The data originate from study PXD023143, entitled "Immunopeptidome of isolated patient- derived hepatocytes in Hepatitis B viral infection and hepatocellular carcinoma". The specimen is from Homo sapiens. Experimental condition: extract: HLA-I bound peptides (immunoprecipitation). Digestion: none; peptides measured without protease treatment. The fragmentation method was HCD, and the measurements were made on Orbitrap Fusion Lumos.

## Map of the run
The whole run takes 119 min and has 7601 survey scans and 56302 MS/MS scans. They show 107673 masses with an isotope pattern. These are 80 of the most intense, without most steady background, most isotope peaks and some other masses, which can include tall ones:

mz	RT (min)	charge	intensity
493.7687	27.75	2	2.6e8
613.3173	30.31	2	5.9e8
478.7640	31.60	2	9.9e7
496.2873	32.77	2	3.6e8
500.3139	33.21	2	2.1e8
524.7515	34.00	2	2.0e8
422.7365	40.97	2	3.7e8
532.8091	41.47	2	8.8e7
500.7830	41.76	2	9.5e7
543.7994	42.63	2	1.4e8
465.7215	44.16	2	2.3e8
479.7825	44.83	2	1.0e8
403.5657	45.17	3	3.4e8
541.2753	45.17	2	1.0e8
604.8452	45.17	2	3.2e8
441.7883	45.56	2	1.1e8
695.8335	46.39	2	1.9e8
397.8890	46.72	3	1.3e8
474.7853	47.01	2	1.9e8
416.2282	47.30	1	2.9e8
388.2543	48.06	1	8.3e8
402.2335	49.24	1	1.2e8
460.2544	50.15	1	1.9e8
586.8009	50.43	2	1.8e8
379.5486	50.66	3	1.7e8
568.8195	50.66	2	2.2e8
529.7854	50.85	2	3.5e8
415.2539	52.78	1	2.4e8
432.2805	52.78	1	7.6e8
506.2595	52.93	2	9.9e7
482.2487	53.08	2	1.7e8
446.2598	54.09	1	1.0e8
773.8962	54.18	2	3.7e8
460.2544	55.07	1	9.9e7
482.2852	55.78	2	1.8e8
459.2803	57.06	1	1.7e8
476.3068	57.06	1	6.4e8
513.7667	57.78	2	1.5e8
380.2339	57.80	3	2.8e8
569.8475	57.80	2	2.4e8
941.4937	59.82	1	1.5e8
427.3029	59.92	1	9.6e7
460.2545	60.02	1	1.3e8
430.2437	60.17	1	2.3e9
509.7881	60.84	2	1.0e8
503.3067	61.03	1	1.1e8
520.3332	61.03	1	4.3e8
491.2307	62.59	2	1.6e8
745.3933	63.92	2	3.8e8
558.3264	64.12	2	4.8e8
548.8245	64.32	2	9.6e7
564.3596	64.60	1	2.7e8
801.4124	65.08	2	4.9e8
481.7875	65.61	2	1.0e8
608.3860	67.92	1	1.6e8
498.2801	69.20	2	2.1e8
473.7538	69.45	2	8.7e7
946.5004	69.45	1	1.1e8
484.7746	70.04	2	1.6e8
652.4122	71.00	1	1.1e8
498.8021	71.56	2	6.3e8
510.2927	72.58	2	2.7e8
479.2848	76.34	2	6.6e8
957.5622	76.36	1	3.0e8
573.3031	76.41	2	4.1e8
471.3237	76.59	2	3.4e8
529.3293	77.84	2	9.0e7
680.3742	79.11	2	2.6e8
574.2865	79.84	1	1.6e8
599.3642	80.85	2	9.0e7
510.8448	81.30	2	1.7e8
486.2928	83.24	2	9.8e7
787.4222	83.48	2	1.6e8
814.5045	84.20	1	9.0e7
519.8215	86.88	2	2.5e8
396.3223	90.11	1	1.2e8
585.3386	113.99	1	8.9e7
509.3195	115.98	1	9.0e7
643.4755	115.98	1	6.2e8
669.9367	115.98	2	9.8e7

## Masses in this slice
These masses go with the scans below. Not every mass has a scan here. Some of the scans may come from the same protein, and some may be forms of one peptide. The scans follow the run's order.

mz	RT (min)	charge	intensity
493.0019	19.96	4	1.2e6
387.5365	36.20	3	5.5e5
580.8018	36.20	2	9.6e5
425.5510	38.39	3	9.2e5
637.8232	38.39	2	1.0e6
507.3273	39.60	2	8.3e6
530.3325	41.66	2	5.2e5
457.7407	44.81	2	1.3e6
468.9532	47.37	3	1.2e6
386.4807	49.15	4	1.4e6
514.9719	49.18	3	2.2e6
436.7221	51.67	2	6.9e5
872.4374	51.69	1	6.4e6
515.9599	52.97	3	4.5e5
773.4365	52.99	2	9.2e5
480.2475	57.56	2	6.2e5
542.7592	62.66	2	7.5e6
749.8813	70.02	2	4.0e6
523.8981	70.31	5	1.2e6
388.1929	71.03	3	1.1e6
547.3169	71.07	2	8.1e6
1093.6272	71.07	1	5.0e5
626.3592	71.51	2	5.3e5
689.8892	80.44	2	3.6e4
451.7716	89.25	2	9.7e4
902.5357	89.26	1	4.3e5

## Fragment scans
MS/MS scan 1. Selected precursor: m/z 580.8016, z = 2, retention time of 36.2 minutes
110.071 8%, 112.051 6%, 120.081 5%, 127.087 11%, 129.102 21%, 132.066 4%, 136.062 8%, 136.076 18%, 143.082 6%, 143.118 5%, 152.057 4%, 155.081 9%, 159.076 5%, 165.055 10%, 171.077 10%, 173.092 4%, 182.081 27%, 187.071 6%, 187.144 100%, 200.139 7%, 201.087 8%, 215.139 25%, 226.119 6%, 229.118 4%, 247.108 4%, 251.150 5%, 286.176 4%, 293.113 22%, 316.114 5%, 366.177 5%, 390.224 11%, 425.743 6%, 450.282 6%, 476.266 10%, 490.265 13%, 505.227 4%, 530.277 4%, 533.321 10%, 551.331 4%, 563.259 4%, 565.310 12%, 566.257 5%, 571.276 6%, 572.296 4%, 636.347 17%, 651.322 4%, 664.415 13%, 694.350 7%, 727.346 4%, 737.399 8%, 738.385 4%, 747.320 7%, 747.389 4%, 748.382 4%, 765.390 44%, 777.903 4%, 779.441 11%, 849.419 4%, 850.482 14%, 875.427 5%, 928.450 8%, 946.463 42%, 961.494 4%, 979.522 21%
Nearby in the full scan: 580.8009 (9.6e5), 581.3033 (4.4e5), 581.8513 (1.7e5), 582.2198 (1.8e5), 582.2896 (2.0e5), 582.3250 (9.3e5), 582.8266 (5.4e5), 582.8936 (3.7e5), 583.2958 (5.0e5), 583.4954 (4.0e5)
First choice: TIAKHIDAEY
Est. probability: 99%
Identified fragments:
- 182.081: y1+
- 875.427: y7+
- 946.463: y8+
- 530.277: y9++
- 215.139: b2+
- 286.176: b3+
- 551.331: b5+
- 664.415: b6+
- 779.441: b7+
- 390.224: b7++
- 850.482: b8+
- 425.743: b8++
- 979.522: b9+
- 490.265: b9++
- 293.113: y2-H2O+
- 928.450: y8-H2O+
- 533.321: b5-H2O+
- 187.144: a2+
- 159.076: internal-DA-CO
- 173.092: internal-AE-CO
- 187.071: internal-DA
- 200.139: internal-AK
- 201.087: internal-AE
- 229.118: internal-ID
- 251.150: internal-HI
- 316.114: internal-DAE
- 366.177: internal-HID
- 450.282: internal-IAKH
- 110.071: imm H
- 136.076: imm Y

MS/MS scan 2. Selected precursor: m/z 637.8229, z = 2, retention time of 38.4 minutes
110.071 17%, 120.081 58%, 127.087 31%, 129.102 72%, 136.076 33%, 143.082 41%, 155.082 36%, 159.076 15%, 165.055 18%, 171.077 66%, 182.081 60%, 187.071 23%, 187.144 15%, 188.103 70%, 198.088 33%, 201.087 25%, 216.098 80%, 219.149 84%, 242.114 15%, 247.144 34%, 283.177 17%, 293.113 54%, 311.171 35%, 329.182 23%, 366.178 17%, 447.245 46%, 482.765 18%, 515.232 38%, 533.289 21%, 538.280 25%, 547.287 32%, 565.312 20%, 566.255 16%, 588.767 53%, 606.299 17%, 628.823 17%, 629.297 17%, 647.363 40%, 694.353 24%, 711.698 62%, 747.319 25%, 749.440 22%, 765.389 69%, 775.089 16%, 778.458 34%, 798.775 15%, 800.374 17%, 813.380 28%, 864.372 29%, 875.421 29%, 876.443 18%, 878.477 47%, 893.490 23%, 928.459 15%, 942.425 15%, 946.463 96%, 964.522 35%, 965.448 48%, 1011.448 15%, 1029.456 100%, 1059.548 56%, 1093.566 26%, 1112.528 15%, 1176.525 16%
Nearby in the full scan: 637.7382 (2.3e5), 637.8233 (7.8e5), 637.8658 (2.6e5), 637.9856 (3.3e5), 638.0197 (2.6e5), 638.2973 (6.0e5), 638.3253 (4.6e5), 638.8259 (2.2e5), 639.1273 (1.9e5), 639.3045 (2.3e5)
Relative to scan 1, this peptide measures about 114.04 Da heavier. Recurring here: that scan's y1+, y7+ and y8+. Shifted by that mass, divided by the ion's charge: that scan's b2+ to 329.182 (b3+ here), b6+ to 778.458 (b7+ here), b7+ to 893.490 (b8+ here), b7++ to 447.245 (b8++ here), b8+ to 964.522 (b9+ here).
First choice: NTIAKHIDAEY
Est. probability: 99%
Identified fragments:
- 182.081: y1+
- 875.421: y7+
- 946.463: y8+
- 1059.548: y9+
- 216.098: b2+
- 329.182: b3+
- 778.458: b7+
- 893.490: b8+
- 447.245: b8++
- 964.522: b9+
- 482.765: b9++
- 1093.566: b10+
- 547.287: b10++
- 293.113: y2-H2O+
- 928.459: y8-H2O+
- 198.088: b2-H2O+
- 311.171: b3-H2O+
- 647.363: b6-H2O+
- 538.280: b10-H2O++
- 188.103: a2+
- 628.823: parent-H2O++
- 159.076: internal-DA-CO
- 187.071: internal-DA
- 201.087: internal-AE
- 366.178: internal-HID
- 110.071: imm H
- 136.076: imm Y

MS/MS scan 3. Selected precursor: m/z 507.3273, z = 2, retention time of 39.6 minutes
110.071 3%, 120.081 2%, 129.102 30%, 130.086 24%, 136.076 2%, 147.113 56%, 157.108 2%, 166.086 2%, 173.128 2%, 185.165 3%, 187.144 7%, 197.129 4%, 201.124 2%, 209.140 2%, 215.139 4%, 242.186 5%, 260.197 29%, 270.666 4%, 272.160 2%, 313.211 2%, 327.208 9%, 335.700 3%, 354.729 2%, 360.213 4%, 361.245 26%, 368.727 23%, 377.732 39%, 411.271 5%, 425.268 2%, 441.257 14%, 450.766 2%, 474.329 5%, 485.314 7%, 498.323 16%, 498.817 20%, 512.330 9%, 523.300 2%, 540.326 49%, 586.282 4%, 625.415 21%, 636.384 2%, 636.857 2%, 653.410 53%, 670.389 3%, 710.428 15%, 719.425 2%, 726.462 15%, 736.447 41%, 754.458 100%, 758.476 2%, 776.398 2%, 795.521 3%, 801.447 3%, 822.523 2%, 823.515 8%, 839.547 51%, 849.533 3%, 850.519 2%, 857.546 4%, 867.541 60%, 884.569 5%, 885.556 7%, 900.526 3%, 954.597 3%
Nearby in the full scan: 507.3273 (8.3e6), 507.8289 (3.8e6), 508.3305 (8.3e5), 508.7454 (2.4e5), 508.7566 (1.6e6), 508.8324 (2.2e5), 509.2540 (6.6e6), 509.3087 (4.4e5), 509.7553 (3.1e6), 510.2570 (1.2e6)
First choice: RVGQVITIK
Est. probability: 99%
Identified fragments:
- 147.113: y1+
- 260.197: y2+
- 361.245: y3+
- 474.329: y4+
- 758.476: y7+
- 857.546: y8+
- 441.257: b4+
- 540.326: b5+
- 270.666: b5++
- 653.410: b6+
- 327.208: b6++
- 754.458: b7+
- 377.732: b7++
- 867.541: b8+
- 129.102: y1-H2O+
- 130.086: y1-NH3+
- 242.186: y2-H2O+
- 523.300: b5-NH3+
- 636.384: b6-NH3+
- 736.447: b7-H2O+
- 368.727: b7-H2O++
- 849.533: b8-H2O+
- 850.519: b8-NH3+
- 425.268: b8-H2O++
- 512.330: a5+
- 625.415: a6+
- 726.462: a7+
- 839.547: a8+
- 498.323: parent-H2O++
- 498.817: parent-NH3++
- 187.144: internal-IT-CO
- 197.129: internal-IT-H2O
- 215.139: internal-IT

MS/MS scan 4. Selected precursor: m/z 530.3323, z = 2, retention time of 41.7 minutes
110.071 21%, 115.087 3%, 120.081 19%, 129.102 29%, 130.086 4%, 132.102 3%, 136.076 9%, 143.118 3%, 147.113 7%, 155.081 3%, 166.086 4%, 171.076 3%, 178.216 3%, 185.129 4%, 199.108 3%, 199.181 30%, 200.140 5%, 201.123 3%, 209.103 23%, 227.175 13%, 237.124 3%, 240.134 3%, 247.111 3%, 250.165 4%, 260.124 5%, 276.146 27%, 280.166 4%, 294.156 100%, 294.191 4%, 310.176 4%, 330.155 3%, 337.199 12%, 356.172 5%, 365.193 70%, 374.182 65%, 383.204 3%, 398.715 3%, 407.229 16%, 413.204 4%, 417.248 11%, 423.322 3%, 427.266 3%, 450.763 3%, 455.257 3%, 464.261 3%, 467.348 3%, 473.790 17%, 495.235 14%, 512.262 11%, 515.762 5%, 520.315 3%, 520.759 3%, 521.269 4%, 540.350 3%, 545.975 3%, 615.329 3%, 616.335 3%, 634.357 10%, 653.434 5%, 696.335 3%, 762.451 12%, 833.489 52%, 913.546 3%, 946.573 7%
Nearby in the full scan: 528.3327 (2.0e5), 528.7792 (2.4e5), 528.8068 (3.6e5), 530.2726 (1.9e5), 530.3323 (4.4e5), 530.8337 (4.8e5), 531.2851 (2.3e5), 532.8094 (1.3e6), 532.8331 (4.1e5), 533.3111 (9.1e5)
First choice: LLAKNLPYK
Est. probability: 99%
Identified fragments:
- 147.113: y1+
- 310.176: y2+
- 407.229: y3+
- 520.315: y4+
- 634.357: y5+
- 762.451: y6+
- 833.489: y7+
- 417.248: y7++
- 946.573: y8+
- 473.790: y8++
- 227.175: b2+
- 540.350: b5+
- 653.434: b6+
- 913.546: b8+
- 129.102: y1-H2O+
- 130.086: y1-NH3+
- 199.181: a2+
- 427.266: internal-LAKN
- 136.076: imm Y

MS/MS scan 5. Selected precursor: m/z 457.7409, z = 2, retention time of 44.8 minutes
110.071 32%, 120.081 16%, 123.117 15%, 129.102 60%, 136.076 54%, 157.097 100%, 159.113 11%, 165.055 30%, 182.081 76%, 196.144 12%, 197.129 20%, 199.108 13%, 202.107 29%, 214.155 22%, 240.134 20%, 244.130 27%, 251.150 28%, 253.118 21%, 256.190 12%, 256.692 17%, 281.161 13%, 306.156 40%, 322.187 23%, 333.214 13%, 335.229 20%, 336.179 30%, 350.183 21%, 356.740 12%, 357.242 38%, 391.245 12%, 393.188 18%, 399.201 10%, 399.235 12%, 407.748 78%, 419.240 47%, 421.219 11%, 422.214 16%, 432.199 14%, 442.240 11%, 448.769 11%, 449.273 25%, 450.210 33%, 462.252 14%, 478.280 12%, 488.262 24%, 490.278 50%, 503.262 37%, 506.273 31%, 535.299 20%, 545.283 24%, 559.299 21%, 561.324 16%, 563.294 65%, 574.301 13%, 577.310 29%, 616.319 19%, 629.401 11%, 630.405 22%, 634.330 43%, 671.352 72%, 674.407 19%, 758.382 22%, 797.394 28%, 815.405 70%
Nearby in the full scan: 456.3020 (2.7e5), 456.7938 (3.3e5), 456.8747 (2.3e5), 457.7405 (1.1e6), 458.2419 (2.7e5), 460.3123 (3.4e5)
First choice: VGSPAHLAY
Est. probability: 99%
Identified fragments:
- 182.081: y1+
- 253.118: y2+
- 503.262: y4+
- 574.301: y5+
- 671.352: y6+
- 336.179: y6++
- 758.382: y7+
- 815.405: y8+
- 157.097: b2+
- 244.130: b3+
- 797.394: y8-H2O+
- 399.201: y8-H2O++
- 129.102: a2+
- 306.156: internal-PAH
- 322.187: internal-AHL
- 393.188: internal-SPAH
- 419.240: internal-PAHL
- 490.278: internal-PAHLA
- 110.071: imm H
- 136.076: imm Y

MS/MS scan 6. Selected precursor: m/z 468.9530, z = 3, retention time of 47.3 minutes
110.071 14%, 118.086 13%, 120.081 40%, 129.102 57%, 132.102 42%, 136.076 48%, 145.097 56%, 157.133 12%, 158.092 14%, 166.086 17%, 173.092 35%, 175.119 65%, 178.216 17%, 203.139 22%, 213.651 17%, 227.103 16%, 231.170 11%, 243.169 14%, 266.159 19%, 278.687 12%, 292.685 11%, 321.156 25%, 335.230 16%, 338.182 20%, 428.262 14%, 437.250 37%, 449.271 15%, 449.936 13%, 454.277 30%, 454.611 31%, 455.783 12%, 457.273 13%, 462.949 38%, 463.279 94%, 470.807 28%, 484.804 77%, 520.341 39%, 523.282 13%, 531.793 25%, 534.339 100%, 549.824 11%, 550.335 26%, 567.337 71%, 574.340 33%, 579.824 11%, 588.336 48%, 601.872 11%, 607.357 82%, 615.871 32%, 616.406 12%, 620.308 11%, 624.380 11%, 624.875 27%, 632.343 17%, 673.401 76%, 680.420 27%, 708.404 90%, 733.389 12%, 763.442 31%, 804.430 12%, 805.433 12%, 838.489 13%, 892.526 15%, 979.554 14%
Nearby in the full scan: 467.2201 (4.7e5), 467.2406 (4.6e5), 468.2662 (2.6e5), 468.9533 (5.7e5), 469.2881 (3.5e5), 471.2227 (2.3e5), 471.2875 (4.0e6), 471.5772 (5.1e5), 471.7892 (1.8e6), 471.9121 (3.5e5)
First choice: RLRSAITGLVYR
Est. probability: 99%
Identified fragments:
- 175.119: y1+
- 338.182: y2+
- 437.250: y3+
- 550.335: y4+
- 607.357: y5+
- 708.404: y6+
- 892.526: y8+
- 979.554: y9+
- 624.875: y11++
- 213.651: b3++
- 292.685: b5++
- 428.262: b8++
- 484.804: b9++
- 534.339: b10++
- 615.871: b11++
- 158.092: y1-NH3+
- 321.156: y2-NH3+
- 567.337: b5-NH3+
- 680.420: b6-NH3+
- 838.489: b8-NH3+
- 462.949: parent-H2O+++
- 463.279: parent-NH3+++
- 136.076: imm Y

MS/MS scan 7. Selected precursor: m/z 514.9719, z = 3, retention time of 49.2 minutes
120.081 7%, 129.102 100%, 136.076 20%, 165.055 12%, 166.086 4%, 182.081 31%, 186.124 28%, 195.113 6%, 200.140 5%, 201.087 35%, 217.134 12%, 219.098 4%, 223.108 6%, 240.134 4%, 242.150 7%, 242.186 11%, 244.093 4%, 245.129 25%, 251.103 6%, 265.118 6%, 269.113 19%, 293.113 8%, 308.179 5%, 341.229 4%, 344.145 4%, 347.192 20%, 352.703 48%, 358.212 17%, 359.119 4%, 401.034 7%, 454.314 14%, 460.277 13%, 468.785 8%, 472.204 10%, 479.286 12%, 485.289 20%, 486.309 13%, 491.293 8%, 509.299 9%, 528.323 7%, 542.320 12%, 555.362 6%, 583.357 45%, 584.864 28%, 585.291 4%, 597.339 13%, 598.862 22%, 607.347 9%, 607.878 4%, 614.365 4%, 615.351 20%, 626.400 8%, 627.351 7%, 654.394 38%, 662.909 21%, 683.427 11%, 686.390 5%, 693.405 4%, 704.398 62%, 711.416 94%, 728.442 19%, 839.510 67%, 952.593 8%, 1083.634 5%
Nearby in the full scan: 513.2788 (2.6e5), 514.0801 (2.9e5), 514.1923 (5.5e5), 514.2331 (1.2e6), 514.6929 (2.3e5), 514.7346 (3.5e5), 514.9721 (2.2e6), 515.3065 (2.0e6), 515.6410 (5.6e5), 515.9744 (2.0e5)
First choice: ARLLEAGKPFIKEA
Est. probability: 99%
Identified fragments:
- 219.098: y2+
- 347.192: y3+
- 460.277: y4+
- 607.347: y5+
- 704.398: y6+
- 352.703: y6++
- 491.293: y13+++
- 341.229: b3+
- 454.314: b4+
- 583.357: b5+
- 654.394: b6+
- 711.416: b7+
- 839.510: b8+
- 468.785: b9++
- 1083.634: b10+
- 542.320: b10++
- 598.862: b11++
- 662.909: b12++
- 201.087: y2-H2O+
- 686.390: y6-H2O+
- 693.405: b7-H2O+
- 555.362: a5+
- 626.400: a6+
- 509.299: parent-NH3+++
- 186.124: internal-GK
- 217.134: internal-PF-CO
- 242.186: internal-IK
- 245.129: internal-PF
- 358.212: internal-PFI
- 486.309: internal-KPFI
- 615.351: internal-PFIKE
- 120.081: imm F

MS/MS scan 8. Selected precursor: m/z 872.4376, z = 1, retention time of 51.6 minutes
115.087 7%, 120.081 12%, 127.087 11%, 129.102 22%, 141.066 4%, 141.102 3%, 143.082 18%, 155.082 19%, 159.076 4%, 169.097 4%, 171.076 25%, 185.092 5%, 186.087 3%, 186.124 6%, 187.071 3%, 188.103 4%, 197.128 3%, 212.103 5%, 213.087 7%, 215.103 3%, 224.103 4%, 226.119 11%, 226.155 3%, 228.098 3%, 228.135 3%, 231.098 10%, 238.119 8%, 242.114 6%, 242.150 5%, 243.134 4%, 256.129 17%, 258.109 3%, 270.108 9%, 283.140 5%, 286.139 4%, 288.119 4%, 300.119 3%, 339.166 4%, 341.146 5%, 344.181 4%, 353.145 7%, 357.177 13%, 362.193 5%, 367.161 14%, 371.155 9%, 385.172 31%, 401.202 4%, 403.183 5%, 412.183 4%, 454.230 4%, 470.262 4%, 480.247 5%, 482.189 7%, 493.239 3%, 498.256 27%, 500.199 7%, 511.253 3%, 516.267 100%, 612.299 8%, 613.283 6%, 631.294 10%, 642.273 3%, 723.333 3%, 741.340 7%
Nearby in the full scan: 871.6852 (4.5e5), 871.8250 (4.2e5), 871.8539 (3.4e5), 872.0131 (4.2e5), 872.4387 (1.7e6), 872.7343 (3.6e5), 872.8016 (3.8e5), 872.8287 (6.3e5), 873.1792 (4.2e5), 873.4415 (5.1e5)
First choice: AAVDPGTEL
Est. probability: 99%
Identified fragments:
- 362.193: y3+
- 516.267: y5+
- 631.294: y6+
- 143.082: b2+
- 242.150: b3+
- 357.177: b4+
- 454.230: b5+
- 511.253: b6+
- 612.299: b7+
- 741.340: b8+
- 243.134: y2-H2O+
- 344.181: y3-H2O+
- 401.202: y4-H2O+
- 498.256: y5-H2O+
- 613.283: y6-H2O+
- 339.166: b4-H2O+
- 493.239: b6-H2O+
- 723.333: b8-H2O+
- 115.087: a2+
- 238.119: internal-PGT-H2O
- 256.129: internal-PGT
- 270.108: internal-DPG
- 286.139: internal-AVD
- 288.119: internal-GTE
- 371.155: internal-DPGT
- 385.172: internal-PGTE

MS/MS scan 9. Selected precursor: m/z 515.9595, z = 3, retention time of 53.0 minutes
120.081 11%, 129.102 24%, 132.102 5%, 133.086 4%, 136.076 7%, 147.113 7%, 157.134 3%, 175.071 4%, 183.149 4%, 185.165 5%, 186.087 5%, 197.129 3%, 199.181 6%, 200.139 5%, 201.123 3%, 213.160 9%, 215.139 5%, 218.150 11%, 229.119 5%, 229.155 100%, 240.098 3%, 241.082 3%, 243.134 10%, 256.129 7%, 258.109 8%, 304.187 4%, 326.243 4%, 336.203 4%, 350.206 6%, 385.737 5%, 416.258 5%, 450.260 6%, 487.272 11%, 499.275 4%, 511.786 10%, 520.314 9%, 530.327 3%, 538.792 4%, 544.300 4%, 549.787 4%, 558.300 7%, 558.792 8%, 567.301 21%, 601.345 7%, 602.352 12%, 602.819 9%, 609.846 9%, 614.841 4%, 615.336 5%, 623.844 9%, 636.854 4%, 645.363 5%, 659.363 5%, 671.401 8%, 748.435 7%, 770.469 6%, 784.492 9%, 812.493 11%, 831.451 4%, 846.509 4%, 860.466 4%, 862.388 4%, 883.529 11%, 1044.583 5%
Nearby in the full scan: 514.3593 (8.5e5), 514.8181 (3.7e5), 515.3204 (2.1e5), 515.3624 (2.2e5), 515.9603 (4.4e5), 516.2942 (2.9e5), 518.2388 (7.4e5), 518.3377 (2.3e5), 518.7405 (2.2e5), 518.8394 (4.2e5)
First choice: SSVKKFAQEQIAPL
Est. probability: 99%
Identified fragments:
- 132.102: y1+
- 229.155: y2+
- 175.071: b2+
- 530.327: b5+
- 748.435: b7+
- 567.301: b10++
- 623.844: b11++
- 659.363: b12++
- 256.129: b3-H2O+
- 558.300: b10-H2O++
- 558.792: b10-NH3++
- 614.841: b11-H2O++
- 615.336: b11-NH3++
- 120.081: imm F

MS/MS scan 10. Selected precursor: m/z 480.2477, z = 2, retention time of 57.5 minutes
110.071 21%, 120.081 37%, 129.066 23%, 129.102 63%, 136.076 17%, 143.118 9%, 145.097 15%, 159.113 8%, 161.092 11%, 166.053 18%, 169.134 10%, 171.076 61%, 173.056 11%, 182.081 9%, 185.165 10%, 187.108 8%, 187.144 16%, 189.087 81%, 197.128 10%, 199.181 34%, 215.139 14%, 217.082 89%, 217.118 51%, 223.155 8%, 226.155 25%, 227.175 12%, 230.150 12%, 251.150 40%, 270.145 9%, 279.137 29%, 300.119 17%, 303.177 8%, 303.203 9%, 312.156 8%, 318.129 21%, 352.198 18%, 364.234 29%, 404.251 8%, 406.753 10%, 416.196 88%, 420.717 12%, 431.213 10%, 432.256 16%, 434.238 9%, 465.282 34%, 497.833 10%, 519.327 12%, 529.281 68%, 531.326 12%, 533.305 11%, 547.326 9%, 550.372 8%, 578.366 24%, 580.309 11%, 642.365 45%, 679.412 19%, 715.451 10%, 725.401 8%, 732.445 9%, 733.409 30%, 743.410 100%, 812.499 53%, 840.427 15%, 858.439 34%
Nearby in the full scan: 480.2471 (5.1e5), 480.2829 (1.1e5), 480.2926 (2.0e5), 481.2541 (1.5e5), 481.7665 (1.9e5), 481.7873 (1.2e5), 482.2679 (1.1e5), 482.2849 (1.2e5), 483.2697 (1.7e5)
First choice: TDTLIHLM(ox)
Est. probability: 99%
Identified fragments:
- 166.053: y1+
- 279.137: y2+
- 416.196: y3+
- 529.281: y4+
- 642.365: y5+
- 743.410: y6+
- 858.439: y7+
- 217.082: b2+
- 318.129: b3+
- 431.213: b4+
- 215.139: y2-CH4SO+
- 352.198: y3-CH4SO+
- 465.282: y4-CH4SO+
- 578.366: y5-CH4SO+
- 679.412: y6-CH4SO+
- 725.401: y6-H2O+
- 840.427: y7-H2O+
- 420.717: y7-H2O++
- 300.119: b3-H2O+
- 189.087: a2+
- 199.181: internal-LI-CO
- 223.155: internal-IH-CO
- 227.175: internal-LI
- 251.150: internal-IH
- 364.234: internal-LIH
- 110.071: imm H

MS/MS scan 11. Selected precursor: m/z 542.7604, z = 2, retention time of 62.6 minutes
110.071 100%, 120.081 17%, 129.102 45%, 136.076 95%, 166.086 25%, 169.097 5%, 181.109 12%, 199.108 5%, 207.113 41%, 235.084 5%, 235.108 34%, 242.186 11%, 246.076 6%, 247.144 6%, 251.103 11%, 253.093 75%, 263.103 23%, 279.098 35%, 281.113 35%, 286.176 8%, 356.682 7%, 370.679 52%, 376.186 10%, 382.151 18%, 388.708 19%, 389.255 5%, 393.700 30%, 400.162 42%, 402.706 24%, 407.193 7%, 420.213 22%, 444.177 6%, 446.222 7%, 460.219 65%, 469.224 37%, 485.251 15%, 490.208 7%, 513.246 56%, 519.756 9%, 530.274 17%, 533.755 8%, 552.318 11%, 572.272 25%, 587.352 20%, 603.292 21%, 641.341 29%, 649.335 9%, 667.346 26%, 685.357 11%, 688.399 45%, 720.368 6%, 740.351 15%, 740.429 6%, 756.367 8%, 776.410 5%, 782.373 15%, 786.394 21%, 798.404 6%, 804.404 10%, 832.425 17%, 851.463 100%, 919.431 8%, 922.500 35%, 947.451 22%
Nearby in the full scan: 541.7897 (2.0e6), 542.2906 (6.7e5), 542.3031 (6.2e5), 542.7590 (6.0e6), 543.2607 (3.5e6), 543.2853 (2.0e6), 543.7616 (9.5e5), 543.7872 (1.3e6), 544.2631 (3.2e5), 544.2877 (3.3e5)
First choice: HDFLKYDF
Est. probability: 99%
Identified fragments:
- 166.086: y1+
- 281.113: y2+
- 444.177: y3+
- 572.272: y4+
- 685.357: y5+
- 832.425: y6+
- 947.451: y7+
- 253.093: b2+
- 400.162: b3+
- 513.246: b4+
- 641.341: b5+
- 804.404: b6+
- 402.706: b6++
- 919.431: b7+
- 460.219: b7++
- 263.103: y2-H2O+
- 667.346: y5-H2O+
- 235.084: b2-H2O+
- 382.151: b3-H2O+
- 786.394: b6-H2O+
- 393.700: b6-H2O++
- 485.251: a4+
- 776.410: a6+
- 533.755: parent-H2O++
- 242.186: internal-LK
- 251.103: internal-YD-CO
- 279.098: internal-YD
- 376.186: internal-DFL
- 389.255: internal-FLK
- 407.193: internal-KYD
- 552.318: internal-FLKY
- 110.071: imm H
- 120.081: imm F
- 136.076: imm Y

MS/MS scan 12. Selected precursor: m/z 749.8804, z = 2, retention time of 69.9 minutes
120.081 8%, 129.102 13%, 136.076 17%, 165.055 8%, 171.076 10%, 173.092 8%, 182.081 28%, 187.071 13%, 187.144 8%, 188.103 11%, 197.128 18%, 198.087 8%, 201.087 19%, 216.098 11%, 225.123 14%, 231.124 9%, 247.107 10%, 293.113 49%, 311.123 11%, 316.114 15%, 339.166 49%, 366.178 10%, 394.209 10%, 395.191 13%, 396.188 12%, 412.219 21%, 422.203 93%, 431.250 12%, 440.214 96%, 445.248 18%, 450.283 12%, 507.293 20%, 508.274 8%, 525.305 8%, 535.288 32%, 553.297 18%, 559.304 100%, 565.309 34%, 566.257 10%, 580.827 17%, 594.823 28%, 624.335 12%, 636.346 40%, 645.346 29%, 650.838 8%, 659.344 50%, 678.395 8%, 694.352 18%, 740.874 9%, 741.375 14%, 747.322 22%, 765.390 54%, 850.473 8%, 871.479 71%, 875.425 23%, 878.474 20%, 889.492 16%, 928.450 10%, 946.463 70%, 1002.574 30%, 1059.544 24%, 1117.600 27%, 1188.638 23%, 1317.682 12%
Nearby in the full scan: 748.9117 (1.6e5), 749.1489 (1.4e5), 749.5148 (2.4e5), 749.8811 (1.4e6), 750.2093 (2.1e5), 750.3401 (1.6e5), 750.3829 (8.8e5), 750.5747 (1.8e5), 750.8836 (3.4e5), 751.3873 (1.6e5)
Relative to scan 2, this peptide measures about 224.12 Da heavier. Shared peaks include that scan's y1+, y7+, y8+ and y9+. Shifted by that mass, divided by the ion's charge: scan 2's b2+ to 440.214 (b4+ here), b3+ to 553.297 (b5+ here), b7+ to 1002.574 (b9+ here), b8+ to 1117.600 (b10+ here), b8++ to 559.304 (b10++ here).
First choice: (pyro)-QLNTIAKHIDAEY
Est. probability: 99%
Identified fragments:
- 182.081: y1+
- 311.123: y2+
- 875.425: y7+
- 946.463: y8+
- 1059.544: y9+
- 225.123: b2+
- 339.166: b3+
- 440.214: b4+
- 553.297: b5+
- 624.335: b6+
- 889.492: b8+
- 445.248: b8++
- 1002.574: b9+
- 1117.600: b10+
- 559.304: b10++
- 1188.638: b11+
- 594.823: b11++
- 1317.682: b12+
- 659.344: b12++
- 293.113: y2-H2O+
- 928.450: y8-H2O+
- 422.203: b4-H2O+
- 535.288: b5-H2O+
- 871.479: b8-H2O+
- 197.128: a2+
- 412.219: a4+
- 525.305: a5+
- 740.874: parent-H2O++
- 173.092: internal-AE-CO
- 187.071: internal-DA
- 188.103: internal-NT-CO
- 198.087: internal-NT-H2O
- 201.087: internal-AE
- 216.098: internal-NT
- 316.114: internal-DAE
- 366.178: internal-HID
- 450.283: internal-IAKH
- 136.076: imm Y
- 741.375: parent-H2O++ M+1

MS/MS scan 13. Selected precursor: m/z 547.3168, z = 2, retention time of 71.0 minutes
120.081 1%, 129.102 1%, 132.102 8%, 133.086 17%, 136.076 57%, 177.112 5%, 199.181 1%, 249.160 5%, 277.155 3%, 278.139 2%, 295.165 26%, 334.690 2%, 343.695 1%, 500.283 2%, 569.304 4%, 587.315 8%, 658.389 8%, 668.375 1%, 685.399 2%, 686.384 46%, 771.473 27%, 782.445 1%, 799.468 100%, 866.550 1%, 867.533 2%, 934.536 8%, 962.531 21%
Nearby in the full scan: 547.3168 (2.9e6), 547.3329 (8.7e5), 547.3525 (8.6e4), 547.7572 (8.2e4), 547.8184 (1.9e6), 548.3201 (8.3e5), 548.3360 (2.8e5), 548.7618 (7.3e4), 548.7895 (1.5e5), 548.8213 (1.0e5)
First choice: RLTESVLYL
Est. probability: 99%
Identified fragments:
- 132.102: y1+
- 295.165: y2+
- 500.283: b4+
- 587.315: b5+
- 686.384: b6+
- 343.695: b6++
- 799.468: b7+
- 962.531: b8+
- 277.155: y2-H2O+
- 569.304: b5-H2O+
- 668.375: b6-H2O+
- 334.690: b6-H2O++
- 782.445: b7-NH3+
- 658.389: a6+
- 771.473: a7+
- 934.536: a8+
- 136.076: imm Y

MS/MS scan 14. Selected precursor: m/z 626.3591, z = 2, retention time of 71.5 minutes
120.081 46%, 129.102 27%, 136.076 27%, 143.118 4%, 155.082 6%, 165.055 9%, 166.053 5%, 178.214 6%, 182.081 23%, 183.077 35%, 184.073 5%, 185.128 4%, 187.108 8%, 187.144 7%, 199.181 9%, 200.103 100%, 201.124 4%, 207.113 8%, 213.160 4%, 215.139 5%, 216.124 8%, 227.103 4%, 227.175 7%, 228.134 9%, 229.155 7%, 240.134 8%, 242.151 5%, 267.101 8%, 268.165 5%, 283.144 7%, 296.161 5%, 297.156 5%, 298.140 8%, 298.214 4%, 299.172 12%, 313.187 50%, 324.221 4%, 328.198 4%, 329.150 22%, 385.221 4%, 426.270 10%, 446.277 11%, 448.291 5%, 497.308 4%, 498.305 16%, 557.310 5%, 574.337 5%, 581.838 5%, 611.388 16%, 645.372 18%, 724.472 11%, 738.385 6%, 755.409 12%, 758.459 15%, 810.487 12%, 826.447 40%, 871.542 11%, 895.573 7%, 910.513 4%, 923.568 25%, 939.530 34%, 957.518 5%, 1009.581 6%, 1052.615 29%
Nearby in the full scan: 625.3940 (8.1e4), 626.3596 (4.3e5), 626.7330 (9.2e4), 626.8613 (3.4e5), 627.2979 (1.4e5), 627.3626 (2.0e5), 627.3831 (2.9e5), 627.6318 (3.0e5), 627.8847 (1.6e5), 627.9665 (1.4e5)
First choice: AQLLAQKGLFY
Est. probability: 99%
Identified fragments:
- 182.081: y1+
- 329.150: y2+
- 755.409: y6+
- 826.447: y7+
- 939.530: y8+
- 1052.615: y9+
- 200.103: b2+
- 313.187: b3+
- 426.270: b4+
- 497.308: b5+
- 810.487: b8+
- 923.568: b9+
- 738.385: y6-NH3+
- 183.077: b2-NH3+
- 296.161: b3-NH3+
- 895.573: a9+
- 185.128: internal-LA
- 199.181: internal-LL-CO
- 227.175: internal-LL
- 242.151: internal-QL
- 298.214: internal-LLA
- 328.198: internal-AQK
- 385.221: internal-AQKG
- 446.277: internal-KGLF
- 120.081: imm F
- 136.076: imm Y

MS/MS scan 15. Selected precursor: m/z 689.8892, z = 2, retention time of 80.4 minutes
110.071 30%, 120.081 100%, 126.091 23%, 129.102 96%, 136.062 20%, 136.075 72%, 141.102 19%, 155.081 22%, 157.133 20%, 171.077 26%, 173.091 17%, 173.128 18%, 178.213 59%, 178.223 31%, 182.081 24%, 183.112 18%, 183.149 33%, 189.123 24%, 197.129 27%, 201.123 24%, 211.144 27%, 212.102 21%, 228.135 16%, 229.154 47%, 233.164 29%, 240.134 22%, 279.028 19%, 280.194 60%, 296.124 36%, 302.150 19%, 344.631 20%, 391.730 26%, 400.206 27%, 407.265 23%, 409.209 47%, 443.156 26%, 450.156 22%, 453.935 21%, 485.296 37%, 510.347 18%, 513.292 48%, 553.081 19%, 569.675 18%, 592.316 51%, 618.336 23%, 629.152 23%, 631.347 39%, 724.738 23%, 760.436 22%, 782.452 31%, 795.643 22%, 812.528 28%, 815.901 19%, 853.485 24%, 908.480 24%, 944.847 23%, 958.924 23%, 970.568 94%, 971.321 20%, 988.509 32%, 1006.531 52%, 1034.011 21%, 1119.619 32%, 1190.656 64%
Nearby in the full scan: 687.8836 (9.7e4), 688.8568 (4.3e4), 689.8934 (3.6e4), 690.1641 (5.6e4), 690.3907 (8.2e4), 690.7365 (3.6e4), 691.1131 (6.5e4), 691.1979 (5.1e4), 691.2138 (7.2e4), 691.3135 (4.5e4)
First choice: (pyro)-QSPLPLSRGSLAAV
Est. probability: 99%
Identified fragments:
- 189.123: y2+
- 760.436: y8+
- 970.568: y10+
- 296.124: b3+
- 409.209: b4+
- 1006.531: b10+
- 1119.619: b11+
- 1190.656: b12+
- 631.347: b13++
- 988.509: b10-H2O+
- 171.077: a2+

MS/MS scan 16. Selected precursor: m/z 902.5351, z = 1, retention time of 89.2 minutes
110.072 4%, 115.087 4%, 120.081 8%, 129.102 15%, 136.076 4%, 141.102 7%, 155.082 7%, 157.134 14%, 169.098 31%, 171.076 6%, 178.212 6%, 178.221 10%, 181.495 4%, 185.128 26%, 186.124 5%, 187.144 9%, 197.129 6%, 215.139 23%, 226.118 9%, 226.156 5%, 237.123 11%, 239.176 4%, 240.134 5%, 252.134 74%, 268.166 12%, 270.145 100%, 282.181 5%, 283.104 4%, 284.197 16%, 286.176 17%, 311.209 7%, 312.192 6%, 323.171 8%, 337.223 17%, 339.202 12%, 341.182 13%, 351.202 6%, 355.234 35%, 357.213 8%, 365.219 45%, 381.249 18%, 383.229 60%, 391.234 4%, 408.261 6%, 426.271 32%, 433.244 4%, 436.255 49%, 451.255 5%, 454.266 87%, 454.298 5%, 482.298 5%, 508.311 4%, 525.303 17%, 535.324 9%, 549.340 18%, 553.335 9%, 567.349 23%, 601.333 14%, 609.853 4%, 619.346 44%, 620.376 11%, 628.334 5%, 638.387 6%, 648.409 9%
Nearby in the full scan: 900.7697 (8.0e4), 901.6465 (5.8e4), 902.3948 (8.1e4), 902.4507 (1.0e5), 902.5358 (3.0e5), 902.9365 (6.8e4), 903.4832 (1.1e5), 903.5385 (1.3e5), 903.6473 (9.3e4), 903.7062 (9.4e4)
First choice: ALVPATLAF
Est. probability: 99%
Identified fragments:
- 237.123: y2+
- 451.255: y4+
- 619.346: y6+
- 185.128: b2+
- 284.197: b3+
- 381.249: b4+
- 553.335: b6+
- 433.244: y4-H2O+
- 601.333: y6-H2O+
- 535.324: b6-H2O+
- 648.409: b7-H2O+
- 157.134: a2+
- 120.081: imm F

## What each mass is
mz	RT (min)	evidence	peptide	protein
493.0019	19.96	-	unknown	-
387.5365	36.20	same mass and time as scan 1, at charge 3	TIAKHIDAEY	ACADSB
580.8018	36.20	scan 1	TIAKHIDAEY	ACADSB
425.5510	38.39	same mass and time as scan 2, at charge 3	NTIAKHIDAEY	ACADSB
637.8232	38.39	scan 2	NTIAKHIDAEY	ACADSB
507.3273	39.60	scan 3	RVGQVITIK	ACOT12
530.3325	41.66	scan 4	LLAKNLPYK	NCL
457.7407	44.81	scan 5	VGSPAHLAY	ACOT12
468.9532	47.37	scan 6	RLRSAITGLVYR	ABCC6
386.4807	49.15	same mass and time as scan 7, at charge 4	ARLLEAGKPFIKEA	ACADSB
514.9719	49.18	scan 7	ARLLEAGKPFIKEA	ACADSB
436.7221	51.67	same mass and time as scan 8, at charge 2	AAVDPGTEL	ABCC6
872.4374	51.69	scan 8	AAVDPGTEL	ABCC6
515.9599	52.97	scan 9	SSVKKFAQEQIAPL	ACADSB
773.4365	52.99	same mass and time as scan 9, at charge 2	SSVKKFAQEQIAPL	ACADSB
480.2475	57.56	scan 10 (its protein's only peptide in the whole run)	TDTLIHLM(ox)	ESR1 (rests on one peptide)
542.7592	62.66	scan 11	HDFLKYDF	SURF4
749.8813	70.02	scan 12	(pyro)-QLNTIAKHIDAEY	ACADSB
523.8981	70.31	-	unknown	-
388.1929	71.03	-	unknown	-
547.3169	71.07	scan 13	RLTESVLYL	ABCC6
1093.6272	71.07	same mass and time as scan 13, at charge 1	RLTESVLYL	ABCC6
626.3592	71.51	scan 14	AQLLAQKGLFY	ABCC6
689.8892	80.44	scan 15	(pyro)-QSPLPLSRGSLAAV	OGDH
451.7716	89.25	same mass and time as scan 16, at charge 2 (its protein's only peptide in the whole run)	ALVPATLAF	PEX6 (rests on one peptide)
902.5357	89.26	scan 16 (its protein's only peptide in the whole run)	ALVPATLAF	PEX6 (rests on one peptide)

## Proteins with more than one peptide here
- Scans 1, 2, 7, 9 and 12: 5 peptides of Short/branched chain specific acyl-CoA dehydrogenase, mitochondrial (ACADSB, P45954). These scans cover residues 66-79, 354-367 and 420-432 of its 432 residues.
- Scans 3 and 5: 2 peptides of Acetyl-coenzyme A thioesterase (ACOT12, Q8WYK0). These scans cover residues 66-74 and 396-404 of its 555 residues.
- Scans 6, 8, 13 and 14: 4 peptides of ATP-binding cassette sub-family C member 6 (ABCC6, O95255). These scans cover residues 380-391, 419-427, 1430-1438 and 1484-1494 of its 1503 residues.